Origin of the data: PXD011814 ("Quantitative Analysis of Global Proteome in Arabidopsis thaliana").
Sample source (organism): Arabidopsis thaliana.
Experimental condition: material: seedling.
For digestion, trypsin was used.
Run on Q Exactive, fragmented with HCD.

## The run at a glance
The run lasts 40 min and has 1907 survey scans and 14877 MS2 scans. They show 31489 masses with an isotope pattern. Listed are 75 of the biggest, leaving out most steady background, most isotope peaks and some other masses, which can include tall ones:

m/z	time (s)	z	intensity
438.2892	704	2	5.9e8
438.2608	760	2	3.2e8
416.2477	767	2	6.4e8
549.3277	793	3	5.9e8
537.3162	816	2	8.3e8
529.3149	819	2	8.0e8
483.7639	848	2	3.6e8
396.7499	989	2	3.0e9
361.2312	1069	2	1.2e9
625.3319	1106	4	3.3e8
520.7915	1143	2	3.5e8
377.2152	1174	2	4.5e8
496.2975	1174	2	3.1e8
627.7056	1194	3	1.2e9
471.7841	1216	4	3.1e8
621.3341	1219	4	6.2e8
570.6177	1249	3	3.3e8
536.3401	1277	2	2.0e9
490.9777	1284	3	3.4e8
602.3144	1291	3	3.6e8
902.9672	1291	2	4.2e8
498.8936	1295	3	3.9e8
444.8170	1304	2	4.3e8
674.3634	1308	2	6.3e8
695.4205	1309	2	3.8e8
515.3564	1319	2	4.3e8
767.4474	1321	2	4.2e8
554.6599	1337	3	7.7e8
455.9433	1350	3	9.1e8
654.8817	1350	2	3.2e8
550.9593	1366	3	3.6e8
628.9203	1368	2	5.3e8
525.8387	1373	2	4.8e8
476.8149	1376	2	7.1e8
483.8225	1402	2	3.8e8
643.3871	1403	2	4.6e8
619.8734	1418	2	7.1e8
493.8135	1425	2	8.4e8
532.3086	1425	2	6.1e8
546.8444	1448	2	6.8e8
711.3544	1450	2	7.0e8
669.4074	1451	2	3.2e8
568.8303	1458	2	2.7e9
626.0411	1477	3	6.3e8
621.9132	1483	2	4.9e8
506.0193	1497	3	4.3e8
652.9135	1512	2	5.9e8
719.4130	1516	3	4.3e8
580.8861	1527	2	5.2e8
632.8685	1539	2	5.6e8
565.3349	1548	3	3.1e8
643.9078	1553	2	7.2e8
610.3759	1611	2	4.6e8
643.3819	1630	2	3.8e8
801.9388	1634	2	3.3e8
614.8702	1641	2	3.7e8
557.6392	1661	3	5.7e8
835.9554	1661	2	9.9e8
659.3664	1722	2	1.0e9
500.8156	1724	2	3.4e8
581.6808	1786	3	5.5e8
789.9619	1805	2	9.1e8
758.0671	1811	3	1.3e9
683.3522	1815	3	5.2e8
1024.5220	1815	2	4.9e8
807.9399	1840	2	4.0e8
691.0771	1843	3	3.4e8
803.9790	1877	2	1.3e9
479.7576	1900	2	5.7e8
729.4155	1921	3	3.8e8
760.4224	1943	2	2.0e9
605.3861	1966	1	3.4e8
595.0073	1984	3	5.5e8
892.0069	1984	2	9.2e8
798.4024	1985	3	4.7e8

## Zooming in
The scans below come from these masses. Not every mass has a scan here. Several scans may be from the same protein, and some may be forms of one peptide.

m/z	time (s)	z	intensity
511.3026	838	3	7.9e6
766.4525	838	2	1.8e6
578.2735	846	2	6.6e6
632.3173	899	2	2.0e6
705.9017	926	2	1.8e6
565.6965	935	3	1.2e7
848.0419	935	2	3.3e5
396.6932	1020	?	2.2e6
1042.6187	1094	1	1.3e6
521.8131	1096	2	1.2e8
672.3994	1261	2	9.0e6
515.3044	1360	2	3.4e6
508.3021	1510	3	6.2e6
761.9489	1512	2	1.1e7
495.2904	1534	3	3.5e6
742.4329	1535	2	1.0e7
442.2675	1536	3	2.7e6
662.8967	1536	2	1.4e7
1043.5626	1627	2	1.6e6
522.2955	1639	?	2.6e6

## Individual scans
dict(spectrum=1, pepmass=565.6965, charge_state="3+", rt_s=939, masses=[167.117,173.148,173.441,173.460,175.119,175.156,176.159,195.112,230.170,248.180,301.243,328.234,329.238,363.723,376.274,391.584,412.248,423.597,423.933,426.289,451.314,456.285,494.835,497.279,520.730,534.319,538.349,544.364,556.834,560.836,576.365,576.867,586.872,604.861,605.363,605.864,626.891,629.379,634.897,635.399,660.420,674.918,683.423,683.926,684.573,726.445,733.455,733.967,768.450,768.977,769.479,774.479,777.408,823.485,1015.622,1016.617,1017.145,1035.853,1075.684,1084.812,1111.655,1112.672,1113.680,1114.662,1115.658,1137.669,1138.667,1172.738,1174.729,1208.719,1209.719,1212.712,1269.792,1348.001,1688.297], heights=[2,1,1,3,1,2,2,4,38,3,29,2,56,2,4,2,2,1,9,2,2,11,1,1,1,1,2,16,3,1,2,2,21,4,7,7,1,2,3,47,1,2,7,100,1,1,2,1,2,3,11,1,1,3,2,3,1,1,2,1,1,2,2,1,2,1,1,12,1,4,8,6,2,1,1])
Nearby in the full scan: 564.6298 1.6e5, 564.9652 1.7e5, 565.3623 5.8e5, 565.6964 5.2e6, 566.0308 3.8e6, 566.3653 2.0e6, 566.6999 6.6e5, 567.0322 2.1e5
Peaks accounted for:
ion	m/z
y9++	683.926
b1	329.238
y8++	635.399
intact tag	230.170
a1	301.243
y7++	586.872
y3	544.364
y7	1172.738
y9+++	456.285
y8+++	423.933
y1	376.274
internal PP	195.112
internal PPPSSK(+229.16)	823.485
internal PSSK(+229.16)	629.379
y6++	538.349
internal PP-CO	167.117
b7++ M+1	576.867
b7++	576.365
y8	1269.792
y7+++	391.584
b2	426.289
y6	1075.684
y4++	451.314
y9-H2O++	674.918
y8-NH3++	626.891
y5++	494.835
Best candidate: (+229.16)-VPPPSSK(+229.16)PAK(+229.16)
Certainty: 99%
Alternatives: none close

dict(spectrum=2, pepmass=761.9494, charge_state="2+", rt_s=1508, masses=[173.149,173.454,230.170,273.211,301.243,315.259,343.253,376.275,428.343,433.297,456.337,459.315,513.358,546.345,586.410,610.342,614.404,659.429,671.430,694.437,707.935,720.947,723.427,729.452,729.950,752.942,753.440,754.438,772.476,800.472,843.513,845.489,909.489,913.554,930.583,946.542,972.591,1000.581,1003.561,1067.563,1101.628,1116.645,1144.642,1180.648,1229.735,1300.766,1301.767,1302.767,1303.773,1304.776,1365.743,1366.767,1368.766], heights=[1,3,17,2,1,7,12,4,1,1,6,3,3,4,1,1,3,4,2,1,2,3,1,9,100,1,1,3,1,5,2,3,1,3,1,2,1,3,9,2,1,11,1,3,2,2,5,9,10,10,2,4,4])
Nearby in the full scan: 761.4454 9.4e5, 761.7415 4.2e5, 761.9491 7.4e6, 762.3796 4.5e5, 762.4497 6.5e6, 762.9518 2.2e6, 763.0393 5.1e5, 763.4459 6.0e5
Peaks accounted for:
ion	m/z
precursor-CH4SO++	729.950
intact tag	230.170
b1	343.253
y9-CH4SO	1116.645
y8-CH4SO	1003.561
a1	315.259
b2	456.337
b6	800.472
y1	376.275
y3-CH4SO	546.345
y4-CH4SO	659.429
y9	1180.648
b7	913.554
y6-CH4SO	845.489
b3	513.358
b4	614.404
b8	1000.581
y2-CH4SO	459.315
y8	1067.563
y7-CH4SO	946.542
b5	671.430
a8	972.591
y3	610.342
precursor-NH3++	753.440
y4	723.427
precursor-H2O++	752.942
a2	428.343
a6	772.476
a4	586.410
y6	909.489
Best candidate: (+229.16)-ILGTGELSM(+15.99)K(+229.16)
Certainty: 99%
Alternatives: none close

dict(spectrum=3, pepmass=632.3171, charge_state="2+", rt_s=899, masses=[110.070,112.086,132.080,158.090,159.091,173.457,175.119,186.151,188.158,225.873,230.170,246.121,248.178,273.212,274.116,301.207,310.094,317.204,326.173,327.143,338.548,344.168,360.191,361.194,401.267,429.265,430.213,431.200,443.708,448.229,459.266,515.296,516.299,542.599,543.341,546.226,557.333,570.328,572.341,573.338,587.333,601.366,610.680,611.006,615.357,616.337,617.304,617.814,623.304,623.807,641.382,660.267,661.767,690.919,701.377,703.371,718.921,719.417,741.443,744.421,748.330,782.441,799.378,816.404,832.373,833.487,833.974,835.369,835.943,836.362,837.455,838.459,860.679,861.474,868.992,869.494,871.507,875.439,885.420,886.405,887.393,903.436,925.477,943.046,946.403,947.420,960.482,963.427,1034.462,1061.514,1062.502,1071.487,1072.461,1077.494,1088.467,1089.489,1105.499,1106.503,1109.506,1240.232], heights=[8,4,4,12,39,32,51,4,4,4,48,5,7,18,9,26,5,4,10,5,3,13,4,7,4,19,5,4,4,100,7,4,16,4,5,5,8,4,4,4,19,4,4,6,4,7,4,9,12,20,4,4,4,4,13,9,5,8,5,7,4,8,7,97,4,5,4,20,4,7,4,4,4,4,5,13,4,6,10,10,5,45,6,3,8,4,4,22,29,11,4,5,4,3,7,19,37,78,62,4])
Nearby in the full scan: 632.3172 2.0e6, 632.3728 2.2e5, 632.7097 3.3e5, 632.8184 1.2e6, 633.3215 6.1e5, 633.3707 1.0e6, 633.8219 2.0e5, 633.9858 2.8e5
Peaks accounted for:
ion	m/z
y3	448.229
b6	816.404
y1	175.119
intact tag	230.170
b7	903.436
imm(W)	159.091
b1	301.207
y8	963.427
precursor-NH3++	623.807
y7	835.369
b2	429.265
b4	587.333
a1	273.212
b3	516.299
b5	701.377
y2-NH3	344.168
y1-NH3	158.090
b7-NH3	886.405
b7-H2O	885.420
internal SW	274.116
y8-NH3	946.403
y2	361.194
b6-NH3	799.378
a7	875.439
internal SW-CO	246.121
y4-NH3	546.226
y6	748.330
y5-NH3	660.267
imm(R-NH3)	112.086
a2	401.267
y3-NH3	431.200
Best candidate: (+229.16)-AQSANDSWR
Certainty: 99%
Alternatives: none close

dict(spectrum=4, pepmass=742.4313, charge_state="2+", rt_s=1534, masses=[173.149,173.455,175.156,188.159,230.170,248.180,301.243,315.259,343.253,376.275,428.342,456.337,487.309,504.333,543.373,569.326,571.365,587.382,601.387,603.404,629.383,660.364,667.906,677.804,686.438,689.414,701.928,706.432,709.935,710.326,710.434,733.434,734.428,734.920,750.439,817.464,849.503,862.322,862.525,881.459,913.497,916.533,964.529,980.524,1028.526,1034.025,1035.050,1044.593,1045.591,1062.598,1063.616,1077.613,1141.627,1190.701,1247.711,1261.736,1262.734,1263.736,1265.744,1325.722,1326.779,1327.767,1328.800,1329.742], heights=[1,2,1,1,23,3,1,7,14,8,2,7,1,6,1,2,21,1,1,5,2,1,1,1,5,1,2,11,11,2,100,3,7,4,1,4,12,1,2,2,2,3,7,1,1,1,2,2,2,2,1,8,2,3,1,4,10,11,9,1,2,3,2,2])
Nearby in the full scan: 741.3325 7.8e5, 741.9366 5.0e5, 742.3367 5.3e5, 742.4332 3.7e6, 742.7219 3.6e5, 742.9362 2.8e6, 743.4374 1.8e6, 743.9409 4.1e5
Peaks accounted for:
ion	m/z
precursor-CH4SO++	710.434
intact tag	230.170
b3	571.365
b1	343.253
y5-CH4SO	849.503
a4	706.432
y7-CH4SO	1077.613
y1	376.275
y6-CH4SO	964.529
a1	315.259
b4	734.428
b2	456.337
y2	504.333
y4-CH4SO	686.438
y3	603.404
b5-CH4SO	817.464
b6-CH4SO	916.533
precursor-H2O++	733.434
a2	428.342
b7-CH4SO M+1	1045.591
b7-CH4SO	1044.593
b5	881.459
y5	913.497
y6	1028.526
b6	980.524
a3	543.373
y2-NH3	487.309
y4	750.439
Best candidate: (+229.16)-LIDYM(+15.99)VQK(+229.16)
Certainty: 99%
Alternatives: none close

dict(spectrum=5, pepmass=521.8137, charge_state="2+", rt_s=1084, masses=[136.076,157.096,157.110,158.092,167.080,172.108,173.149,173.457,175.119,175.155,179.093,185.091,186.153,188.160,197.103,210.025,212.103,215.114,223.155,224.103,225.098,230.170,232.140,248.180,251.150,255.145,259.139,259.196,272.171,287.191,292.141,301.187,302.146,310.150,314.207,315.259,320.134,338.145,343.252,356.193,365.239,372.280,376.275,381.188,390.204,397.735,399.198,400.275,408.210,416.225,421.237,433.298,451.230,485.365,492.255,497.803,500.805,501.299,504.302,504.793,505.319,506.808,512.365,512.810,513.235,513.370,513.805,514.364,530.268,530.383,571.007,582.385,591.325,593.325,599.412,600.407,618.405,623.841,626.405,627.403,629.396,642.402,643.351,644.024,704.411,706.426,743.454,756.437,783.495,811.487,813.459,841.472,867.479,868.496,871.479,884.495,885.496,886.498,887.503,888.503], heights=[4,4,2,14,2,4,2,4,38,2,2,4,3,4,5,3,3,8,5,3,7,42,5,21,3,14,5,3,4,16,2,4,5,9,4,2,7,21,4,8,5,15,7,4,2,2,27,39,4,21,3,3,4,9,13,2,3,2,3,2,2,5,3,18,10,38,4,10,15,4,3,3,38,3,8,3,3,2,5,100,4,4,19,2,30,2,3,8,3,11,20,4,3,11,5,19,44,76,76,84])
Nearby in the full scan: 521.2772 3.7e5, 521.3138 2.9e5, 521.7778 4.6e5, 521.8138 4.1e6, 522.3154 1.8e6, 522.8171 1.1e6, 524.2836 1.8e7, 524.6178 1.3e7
Peaks accounted for:
ion	m/z
b4	627.403
intact tag	230.170
b2	400.275
y1	175.119
y4-NH3	399.198
y4	416.225
y6	643.351
precursor-H2O++	512.810
b1	287.191
a2	372.280
y5	530.268
y1-NH3	158.092
b6	811.487
a3	485.365
y7	756.437
a4	599.412
y2-NH3	215.114
y2	232.140
y3-NH3	302.146
a6	783.495
a1	259.196
y1-H2O	157.110
Best candidate: (+229.16)-GLINPSGR
Certainty: 99%
Alternatives: none close

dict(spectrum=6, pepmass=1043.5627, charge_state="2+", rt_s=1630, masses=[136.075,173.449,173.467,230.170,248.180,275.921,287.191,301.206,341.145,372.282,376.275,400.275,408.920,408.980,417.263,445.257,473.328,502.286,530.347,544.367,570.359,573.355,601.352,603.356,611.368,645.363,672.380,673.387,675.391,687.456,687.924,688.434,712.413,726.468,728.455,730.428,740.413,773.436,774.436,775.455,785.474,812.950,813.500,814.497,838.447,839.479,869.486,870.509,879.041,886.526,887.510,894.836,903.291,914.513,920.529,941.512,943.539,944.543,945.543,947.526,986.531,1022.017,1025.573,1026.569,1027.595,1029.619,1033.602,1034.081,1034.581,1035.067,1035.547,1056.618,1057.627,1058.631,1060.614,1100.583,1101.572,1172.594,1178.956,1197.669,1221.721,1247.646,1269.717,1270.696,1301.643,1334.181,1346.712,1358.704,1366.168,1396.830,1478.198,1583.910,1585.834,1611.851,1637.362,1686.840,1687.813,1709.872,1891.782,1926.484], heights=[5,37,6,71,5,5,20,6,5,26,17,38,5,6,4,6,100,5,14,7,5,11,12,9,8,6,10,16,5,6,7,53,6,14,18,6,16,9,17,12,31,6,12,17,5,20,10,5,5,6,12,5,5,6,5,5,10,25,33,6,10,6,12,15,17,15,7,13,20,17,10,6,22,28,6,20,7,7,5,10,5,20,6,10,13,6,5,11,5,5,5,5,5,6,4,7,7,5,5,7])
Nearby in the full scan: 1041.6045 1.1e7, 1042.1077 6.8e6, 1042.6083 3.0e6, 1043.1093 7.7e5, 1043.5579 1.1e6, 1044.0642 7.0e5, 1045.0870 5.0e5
Peaks accounted for:
ion	m/z
y2	473.328
intact tag	230.170
b2	400.275
y6	785.474
a2	372.282
y9	1100.583
b1	287.191
b6	839.479
y10	1247.646
y5	728.455
y1	376.275
precursor-NH3++	1035.067
b5	740.413
y3	530.347
b10	1301.643
b8-H2O	1025.573
b7	986.531
b4	611.368
y14	1686.840
b9	1172.594
y7	914.513
a5	712.413
internal PNE	341.145
y11	1346.712
Best candidate: (+229.16)-GLPNEVFGEEGPTGPK(+229.16)
Certainty: 99%
Alternatives: none close

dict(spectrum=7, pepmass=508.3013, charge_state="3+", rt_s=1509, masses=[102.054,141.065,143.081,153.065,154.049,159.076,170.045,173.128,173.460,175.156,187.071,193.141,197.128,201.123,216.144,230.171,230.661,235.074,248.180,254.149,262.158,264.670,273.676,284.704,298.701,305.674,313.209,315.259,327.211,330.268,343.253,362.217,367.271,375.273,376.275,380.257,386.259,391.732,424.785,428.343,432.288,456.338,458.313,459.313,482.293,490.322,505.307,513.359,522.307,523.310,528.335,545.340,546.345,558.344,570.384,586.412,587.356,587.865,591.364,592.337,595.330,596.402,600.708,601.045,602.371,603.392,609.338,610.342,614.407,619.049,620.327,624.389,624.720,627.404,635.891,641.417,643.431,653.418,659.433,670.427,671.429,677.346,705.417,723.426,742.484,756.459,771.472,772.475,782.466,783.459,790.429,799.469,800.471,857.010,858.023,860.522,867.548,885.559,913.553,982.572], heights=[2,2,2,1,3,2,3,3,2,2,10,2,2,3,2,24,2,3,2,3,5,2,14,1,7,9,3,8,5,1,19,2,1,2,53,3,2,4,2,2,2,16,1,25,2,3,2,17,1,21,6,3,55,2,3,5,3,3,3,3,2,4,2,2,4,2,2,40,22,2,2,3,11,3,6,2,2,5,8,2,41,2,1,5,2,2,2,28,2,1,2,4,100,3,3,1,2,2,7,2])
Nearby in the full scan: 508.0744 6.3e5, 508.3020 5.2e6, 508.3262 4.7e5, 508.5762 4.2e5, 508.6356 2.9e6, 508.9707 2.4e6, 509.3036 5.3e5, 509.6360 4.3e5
The same neutral mass as scan 2, in a different charge state and at about the same time. Shared peaks include that scan's b3, b4, b5, b6, b7, y1, y3 and y4.
Peaks accounted for:
ion	m/z
b6	800.471
y3-CH4SO	546.345
y1	376.275
b5	671.429
y3	610.342
a6	772.475
y2-CH4SO	459.313
intact tag	230.171
b4	614.407
y2	523.310
b1	343.253
b3	513.359
b2	456.338
y3-CH4SO++	273.676
internal GE	187.071
y3++	305.674
y4-CH4SO	659.433
a1	315.259
b7	913.553
a4	586.412
y2++	262.158
y4	723.426
b5-H2O	653.418
internal LS	201.123
internal SM(+15.99)	235.074
internal LS-CO	173.128
y3-H2O	592.337
a5	643.431
b8-H2O	982.572
a7	885.559
b6-H2O	782.466
internal GT	159.076
internal GT-H2O	141.065
a2	428.343
y4++	362.217
imm(E)	102.054
y4-H2O	705.417
Best candidate: (+229.16)-ILGTGELSM(+15.99)K(+229.16)
Certainty: 99%
Alternatives: none close

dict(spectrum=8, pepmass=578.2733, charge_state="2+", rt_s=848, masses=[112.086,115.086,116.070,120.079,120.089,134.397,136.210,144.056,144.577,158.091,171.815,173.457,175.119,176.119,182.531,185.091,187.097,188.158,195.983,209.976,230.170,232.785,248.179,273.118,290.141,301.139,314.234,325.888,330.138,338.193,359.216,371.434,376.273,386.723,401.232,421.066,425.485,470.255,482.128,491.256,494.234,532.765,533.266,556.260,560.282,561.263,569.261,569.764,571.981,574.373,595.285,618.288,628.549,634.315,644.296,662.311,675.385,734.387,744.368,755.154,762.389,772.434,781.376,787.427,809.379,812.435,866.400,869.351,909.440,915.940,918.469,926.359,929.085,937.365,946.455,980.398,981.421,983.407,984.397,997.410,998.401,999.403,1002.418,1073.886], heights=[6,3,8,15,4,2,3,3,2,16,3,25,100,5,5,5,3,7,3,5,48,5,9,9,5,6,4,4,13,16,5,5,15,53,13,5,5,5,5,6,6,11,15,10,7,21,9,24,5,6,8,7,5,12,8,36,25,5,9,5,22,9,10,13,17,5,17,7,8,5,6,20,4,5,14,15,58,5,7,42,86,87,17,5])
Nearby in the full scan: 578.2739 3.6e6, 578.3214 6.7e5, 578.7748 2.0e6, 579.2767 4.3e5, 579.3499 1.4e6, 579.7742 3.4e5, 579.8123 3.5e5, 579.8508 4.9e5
Peaks accounted for:
ion	m/z
y1	175.119
b7	981.421
intact tag	230.170
b4	662.311
precursor-NH3++	569.764
b3	561.263
b6	866.400
b5	809.379
y1-NH3	158.091
imm(F)	120.079
a3	533.266
y3-NH3	330.138
b2	401.232
a4	634.315
precursor-H2O++	569.261
y2-NH3	273.118
y5	595.285
b4-H2O	644.296
y7	869.351
y4	494.234
imm(R-NH3)	112.086
y2	290.141
Best candidate: (+229.16)-GNC(+57.02)TFGDR
Certainty: 99%
Alternatives: none close

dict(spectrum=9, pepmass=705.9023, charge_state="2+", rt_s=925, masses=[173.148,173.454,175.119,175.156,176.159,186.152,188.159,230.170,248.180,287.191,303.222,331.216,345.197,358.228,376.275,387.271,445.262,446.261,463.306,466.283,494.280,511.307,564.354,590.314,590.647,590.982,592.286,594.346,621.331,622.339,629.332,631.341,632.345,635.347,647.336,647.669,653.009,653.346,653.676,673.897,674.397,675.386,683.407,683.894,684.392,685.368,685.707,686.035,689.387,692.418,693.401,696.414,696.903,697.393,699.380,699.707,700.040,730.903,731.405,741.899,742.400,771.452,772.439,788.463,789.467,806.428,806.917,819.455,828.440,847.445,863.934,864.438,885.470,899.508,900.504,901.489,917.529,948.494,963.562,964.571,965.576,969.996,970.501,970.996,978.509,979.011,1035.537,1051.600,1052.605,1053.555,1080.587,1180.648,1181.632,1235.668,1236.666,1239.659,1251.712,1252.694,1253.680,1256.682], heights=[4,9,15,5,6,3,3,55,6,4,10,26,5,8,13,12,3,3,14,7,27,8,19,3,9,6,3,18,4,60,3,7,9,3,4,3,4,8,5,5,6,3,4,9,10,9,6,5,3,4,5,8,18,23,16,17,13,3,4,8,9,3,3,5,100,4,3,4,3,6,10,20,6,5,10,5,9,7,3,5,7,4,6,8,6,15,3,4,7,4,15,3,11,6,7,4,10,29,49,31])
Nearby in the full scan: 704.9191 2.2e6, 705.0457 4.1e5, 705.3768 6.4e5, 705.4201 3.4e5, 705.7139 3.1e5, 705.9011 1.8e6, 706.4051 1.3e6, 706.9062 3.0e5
Peaks accounted for:
ion	m/z
y5	789.467
b3	622.339
intact tag	230.170
b2	494.280
b1	331.216
precursor-NH3++	697.393
y3	564.354
precursor-H2O++	696.903
a3	594.346
y7	1080.587
y2	463.306
y1	376.275
y6-NH3	900.504
a1	303.222
y6	917.529
a2	466.283
b6	948.494
b5	847.445
y4-H2O	674.397
y6-H2O	899.508
y4	692.418
a5	819.455
b7	1035.537
y5-H2O	771.452
y4-NH3	675.386
y5-NH3	772.439
Best candidate: (+229.16)-TYQPQTSK(+229.16)
Certainty: 99%
Alternatives: none close

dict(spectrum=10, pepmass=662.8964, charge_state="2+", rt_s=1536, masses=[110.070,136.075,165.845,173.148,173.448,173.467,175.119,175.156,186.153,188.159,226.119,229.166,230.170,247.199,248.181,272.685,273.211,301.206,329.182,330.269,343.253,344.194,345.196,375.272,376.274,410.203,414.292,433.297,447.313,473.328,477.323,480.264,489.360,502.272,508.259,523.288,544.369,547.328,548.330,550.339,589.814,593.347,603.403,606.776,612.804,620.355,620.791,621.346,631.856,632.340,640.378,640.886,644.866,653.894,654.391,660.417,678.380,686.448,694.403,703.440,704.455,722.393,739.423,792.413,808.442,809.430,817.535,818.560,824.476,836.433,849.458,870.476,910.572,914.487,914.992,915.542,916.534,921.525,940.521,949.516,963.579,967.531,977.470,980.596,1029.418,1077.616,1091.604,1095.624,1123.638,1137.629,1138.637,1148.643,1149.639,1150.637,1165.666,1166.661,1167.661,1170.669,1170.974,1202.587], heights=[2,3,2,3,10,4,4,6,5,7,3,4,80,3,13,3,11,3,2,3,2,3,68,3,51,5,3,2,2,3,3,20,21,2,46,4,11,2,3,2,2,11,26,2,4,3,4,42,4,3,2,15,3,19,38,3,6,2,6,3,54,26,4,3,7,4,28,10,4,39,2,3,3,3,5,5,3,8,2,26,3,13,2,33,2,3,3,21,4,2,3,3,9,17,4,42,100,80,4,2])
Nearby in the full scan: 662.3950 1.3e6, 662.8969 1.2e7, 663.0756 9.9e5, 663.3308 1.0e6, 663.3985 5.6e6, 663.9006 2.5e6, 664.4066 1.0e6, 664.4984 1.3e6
Peaks accounted for:
ion	m/z
intact tag	230.170
b1	345.196
y4	704.455
y1	376.274
b2	508.259
b3	621.346
b5	836.433
precursor-NH3++	654.391
y6	980.596
y5	817.535
y3	603.403
b4	722.393
b6	949.516
y2	489.360
a2	480.264
precursor-H2O++	653.894
a3	593.347
a6	921.525
a5	808.442
imm(Y)	136.075
y6-NH3	963.579
internal LTN	329.182
Best candidate: (+229.16)-DYLTNLK(+229.16)
Certainty: 99%
Alternatives: none close

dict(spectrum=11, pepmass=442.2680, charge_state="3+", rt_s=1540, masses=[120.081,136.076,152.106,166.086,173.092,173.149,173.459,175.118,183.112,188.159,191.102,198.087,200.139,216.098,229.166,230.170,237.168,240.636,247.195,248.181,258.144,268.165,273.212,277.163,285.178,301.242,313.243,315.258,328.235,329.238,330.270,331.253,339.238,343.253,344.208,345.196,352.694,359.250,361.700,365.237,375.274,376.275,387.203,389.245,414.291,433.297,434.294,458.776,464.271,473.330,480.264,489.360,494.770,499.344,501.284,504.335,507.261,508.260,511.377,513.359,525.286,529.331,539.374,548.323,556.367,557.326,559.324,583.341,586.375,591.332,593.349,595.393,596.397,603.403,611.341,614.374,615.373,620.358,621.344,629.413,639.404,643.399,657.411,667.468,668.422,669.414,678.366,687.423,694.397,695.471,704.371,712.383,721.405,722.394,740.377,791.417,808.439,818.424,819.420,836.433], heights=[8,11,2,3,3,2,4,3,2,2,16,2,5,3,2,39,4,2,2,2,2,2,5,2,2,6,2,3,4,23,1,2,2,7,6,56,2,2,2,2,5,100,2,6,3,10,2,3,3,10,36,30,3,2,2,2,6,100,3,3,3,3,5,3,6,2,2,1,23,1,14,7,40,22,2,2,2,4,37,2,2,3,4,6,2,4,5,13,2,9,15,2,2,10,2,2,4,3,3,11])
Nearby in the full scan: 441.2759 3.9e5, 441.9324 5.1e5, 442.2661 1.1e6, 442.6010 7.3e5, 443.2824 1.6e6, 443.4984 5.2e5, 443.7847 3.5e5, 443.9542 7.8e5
Same neutral mass as scan 10, in a different charge state and at about the same time. The peaks in common include that scan's b1, b2, b3, b4, b5, y1, y2 and y3.
Peaks accounted for:
ion	m/z
b2	508.260
y1	376.275
b1	345.196
intact tag	230.170
b3	621.344
a2	480.264
y2	489.360
y3-NH3	586.375
y3	603.403
a3	593.349
y4-NH3	687.423
imm(Y)	136.076
b5	836.433
b4	722.394
a5	808.439
internal TN	216.098
b5-H2O	818.424
a4	694.397
y1-NH3	359.250
internal TN-H2O	198.087
Best candidate: (+229.16)-DYLTNLK(+229.16)
Certainty: 98%
Alternatives: none close

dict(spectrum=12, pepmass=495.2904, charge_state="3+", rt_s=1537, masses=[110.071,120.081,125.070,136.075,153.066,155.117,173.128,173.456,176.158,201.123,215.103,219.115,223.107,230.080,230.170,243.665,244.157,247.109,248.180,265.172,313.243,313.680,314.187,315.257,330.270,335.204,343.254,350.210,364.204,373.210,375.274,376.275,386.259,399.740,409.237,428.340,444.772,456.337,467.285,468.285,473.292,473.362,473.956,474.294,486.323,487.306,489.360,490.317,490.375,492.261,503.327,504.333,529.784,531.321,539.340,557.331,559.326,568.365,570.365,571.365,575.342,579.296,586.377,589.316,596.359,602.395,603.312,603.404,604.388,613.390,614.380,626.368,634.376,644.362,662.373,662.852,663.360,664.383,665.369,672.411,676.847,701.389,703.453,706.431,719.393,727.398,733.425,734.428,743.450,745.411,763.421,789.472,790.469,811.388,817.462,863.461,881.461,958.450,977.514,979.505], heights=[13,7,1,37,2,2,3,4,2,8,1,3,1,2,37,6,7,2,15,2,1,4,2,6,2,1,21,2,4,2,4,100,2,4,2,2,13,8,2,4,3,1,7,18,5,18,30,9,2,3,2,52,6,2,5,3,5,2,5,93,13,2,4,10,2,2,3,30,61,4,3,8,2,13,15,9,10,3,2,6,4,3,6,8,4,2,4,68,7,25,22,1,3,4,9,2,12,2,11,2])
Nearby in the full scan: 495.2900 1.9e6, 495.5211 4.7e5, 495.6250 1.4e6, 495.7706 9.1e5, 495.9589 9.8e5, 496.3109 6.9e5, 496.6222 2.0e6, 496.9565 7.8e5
Same neutral mass as scan 4, in a different charge state and at about the same time. Shared peaks include scan 4's b1, b2, b3, b4, b5, y1, y2 and y3.
Peaks accounted for:
ion	m/z
y1	376.275
b3	571.365
b4	734.428
y2	504.333
intact tag	230.170
imm(Y)	136.075
y3	603.404
b1	343.254
y2-NH3	487.306
b5	881.461
b5-CH4SO	817.462
a4	706.431
b2	456.337
precursor-CH4SO+++	473.956
y2-NH3++	244.157
a1	315.257
y2-H2O	486.323
y3-NH3	586.377
internal M(+15.99)V-CO	219.115
internal M(+15.99)V	247.109
a2	428.340
Best candidate: (+229.16)-LIDYM(+15.99)VQK(+229.16)
Certainty: 99%
Alternatives: none close

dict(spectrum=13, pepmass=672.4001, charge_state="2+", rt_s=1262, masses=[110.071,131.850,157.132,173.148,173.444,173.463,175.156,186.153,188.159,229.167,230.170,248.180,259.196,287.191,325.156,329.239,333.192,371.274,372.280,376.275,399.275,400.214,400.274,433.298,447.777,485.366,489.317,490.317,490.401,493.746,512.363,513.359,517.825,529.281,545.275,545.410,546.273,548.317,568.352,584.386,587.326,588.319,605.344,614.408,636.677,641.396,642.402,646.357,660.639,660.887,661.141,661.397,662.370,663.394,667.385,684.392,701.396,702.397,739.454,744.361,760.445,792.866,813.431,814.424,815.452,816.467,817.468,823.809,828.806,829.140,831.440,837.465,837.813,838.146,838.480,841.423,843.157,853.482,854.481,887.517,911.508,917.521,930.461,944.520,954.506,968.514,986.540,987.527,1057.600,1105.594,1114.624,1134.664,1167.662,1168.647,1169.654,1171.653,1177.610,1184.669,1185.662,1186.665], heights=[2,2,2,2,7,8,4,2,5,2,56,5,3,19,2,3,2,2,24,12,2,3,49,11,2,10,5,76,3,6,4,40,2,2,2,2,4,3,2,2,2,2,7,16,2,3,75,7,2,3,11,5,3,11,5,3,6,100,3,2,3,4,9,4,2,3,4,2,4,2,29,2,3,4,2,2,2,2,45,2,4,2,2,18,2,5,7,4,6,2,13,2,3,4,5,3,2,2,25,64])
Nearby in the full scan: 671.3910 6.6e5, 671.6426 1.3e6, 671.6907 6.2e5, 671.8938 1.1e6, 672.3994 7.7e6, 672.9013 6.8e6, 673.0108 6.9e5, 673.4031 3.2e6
Peaks accounted for:
ion	m/z
y4	702.397
y2	490.317
b3	642.402
intact tag	230.170
b1	400.274
b5	854.481
b2	513.359
y5	831.440
a1	372.280
y6	944.520
a3	614.408
y1	376.275
precursor-H2O++	663.394
a2	485.366
y5-H2O	813.431
y3	605.344
b6	968.514
b4	739.454
y4-H2O	684.392
y3-NH3	588.319
Best candidate: (+42.01)-K(+229.16)LEPDNK(+229.16)
Certainty: 75%
Alternatives: something unlisted - 25%

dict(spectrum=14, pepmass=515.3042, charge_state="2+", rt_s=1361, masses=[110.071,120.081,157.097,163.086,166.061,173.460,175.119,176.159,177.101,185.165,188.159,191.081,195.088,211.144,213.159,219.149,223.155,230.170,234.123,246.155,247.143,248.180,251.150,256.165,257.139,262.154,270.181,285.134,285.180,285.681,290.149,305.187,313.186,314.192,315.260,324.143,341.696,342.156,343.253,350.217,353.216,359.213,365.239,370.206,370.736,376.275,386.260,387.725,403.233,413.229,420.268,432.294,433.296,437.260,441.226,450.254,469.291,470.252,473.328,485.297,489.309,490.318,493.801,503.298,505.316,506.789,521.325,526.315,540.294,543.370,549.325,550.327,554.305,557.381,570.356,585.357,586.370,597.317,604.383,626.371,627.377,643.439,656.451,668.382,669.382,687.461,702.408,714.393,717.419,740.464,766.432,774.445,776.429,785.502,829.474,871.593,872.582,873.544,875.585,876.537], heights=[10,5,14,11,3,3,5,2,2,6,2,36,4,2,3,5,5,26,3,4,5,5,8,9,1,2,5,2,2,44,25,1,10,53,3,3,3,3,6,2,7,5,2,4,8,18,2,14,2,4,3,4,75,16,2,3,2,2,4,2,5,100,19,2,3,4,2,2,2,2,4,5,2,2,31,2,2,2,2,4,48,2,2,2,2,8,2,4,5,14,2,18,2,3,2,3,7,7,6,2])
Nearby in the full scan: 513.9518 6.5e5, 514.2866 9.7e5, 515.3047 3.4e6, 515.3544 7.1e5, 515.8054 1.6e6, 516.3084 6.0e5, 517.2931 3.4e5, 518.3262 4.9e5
Peaks accounted for: none made
Best candidate: no confident match

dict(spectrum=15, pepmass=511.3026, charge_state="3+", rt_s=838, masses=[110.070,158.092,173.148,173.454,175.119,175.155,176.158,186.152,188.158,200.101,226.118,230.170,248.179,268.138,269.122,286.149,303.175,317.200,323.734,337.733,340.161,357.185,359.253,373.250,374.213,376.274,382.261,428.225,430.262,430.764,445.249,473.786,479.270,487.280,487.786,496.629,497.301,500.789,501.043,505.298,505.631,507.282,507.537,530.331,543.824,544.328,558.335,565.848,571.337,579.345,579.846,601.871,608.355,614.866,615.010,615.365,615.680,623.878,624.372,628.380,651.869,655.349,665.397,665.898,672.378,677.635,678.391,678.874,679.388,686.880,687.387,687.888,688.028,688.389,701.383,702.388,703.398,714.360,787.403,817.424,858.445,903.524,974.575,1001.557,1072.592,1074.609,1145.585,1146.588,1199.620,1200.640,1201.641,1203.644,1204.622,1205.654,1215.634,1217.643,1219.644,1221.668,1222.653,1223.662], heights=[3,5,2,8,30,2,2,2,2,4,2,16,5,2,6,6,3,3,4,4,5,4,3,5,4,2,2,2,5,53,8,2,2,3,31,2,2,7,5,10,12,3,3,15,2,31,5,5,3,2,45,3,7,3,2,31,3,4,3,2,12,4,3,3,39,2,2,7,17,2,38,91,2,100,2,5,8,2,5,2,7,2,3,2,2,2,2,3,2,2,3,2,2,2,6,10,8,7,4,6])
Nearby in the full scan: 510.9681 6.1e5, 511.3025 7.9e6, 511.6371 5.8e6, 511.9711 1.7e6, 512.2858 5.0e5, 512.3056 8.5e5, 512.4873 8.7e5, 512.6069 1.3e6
Peaks accounted for:
ion	m/z
b4++	430.764
b7++	579.846
y6	672.378
b6++	544.328
b8++	615.365
b5++	487.786
y1	175.119
b9++	679.388
intact tag	230.170
precursor-NH3+++	505.631
precursor-H2O+++	505.298
y4	445.249
y8	858.445
y9++	608.355
y2-NH3	286.149
y5	558.335
y1-NH3	158.092
b3++	373.250
y7	787.403
internal AQ	200.101
y6-NH3	655.349
b2++	337.733
y3	374.213
y3-NH3	357.185
b1	317.200
b7-NH3++	571.337
y2	303.175
b5-NH3++	479.270
y4-NH3	428.225
Best candidate: (+229.16)-SK(+229.16)ADNLAAQR
Certainty: 99%
Alternatives: none close

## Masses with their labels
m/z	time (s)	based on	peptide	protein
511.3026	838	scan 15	(+229.16)-SK(+229.16)ADNLAAQR	BGLU44
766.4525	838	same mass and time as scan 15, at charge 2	(+229.16)-SK(+229.16)ADNLAAQR	BGLU44
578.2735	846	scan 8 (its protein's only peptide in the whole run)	(+229.16)-GNC(+57.02)TFGDR	At3g12130 (rests on one peptide)
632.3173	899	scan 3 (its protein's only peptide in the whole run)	(+229.16)-AQSANDSWR	At2g44200/F6E13.34 (O64855) (rests on one peptide)
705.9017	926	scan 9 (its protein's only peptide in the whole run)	(+229.16)-TYQPQTSK(+229.16)	At1g31730 (rests on one peptide)
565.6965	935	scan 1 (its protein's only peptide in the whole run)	(+229.16)-VPPPSSK(+229.16)PAK(+229.16)	RPS25D (or a close relative) (rests on one peptide)
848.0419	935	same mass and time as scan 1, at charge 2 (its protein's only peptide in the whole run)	(+229.16)-VPPPSSK(+229.16)PAK(+229.16)	RPS25D (or a close relative) (rests on one peptide)
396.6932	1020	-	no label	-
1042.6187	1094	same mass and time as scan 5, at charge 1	(+229.16)-GLINPSGR	RPL15
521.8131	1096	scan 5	(+229.16)-GLINPSGR	RPL15
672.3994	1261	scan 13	(+42.01)-K(+229.16)LEPDNK(+229.16) (uncertain)	-
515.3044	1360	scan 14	no label	-
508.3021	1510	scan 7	(+229.16)-ILGTGELSM(+15.99)K(+229.16)	RPL15
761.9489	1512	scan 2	(+229.16)-ILGTGELSM(+15.99)K(+229.16)	RPL15
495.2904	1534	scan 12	(+229.16)-LIDYM(+15.99)VQK(+229.16)	BGLU44
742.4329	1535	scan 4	(+229.16)-LIDYM(+15.99)VQK(+229.16)	BGLU44
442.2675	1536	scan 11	(+229.16)-DYLTNLK(+229.16)	BGLU44
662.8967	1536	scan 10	(+229.16)-DYLTNLK(+229.16)	BGLU44
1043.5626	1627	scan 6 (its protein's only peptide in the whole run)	(+229.16)-GLPNEVFGEEGPTGPK(+229.16)	Vacuolar protein sorting-associated protein 62 (A0A654F1S3) (rests on one peptide)
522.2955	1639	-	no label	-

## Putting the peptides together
- Scans 2, 5 and 7: 2 peptides of Large ribosomal subunit protein uL15c (RPL15, P25873). These scans cover residues 186-193 and 201-210 of its 277 residues.
- Scans 4, 10, 11, 12 and 15: 3 peptides of Beta-glucosidase 44 (BGLU44, Q9LV33). These scans cover residues 142-149, 285-294 and 445-451 of its 512 residues.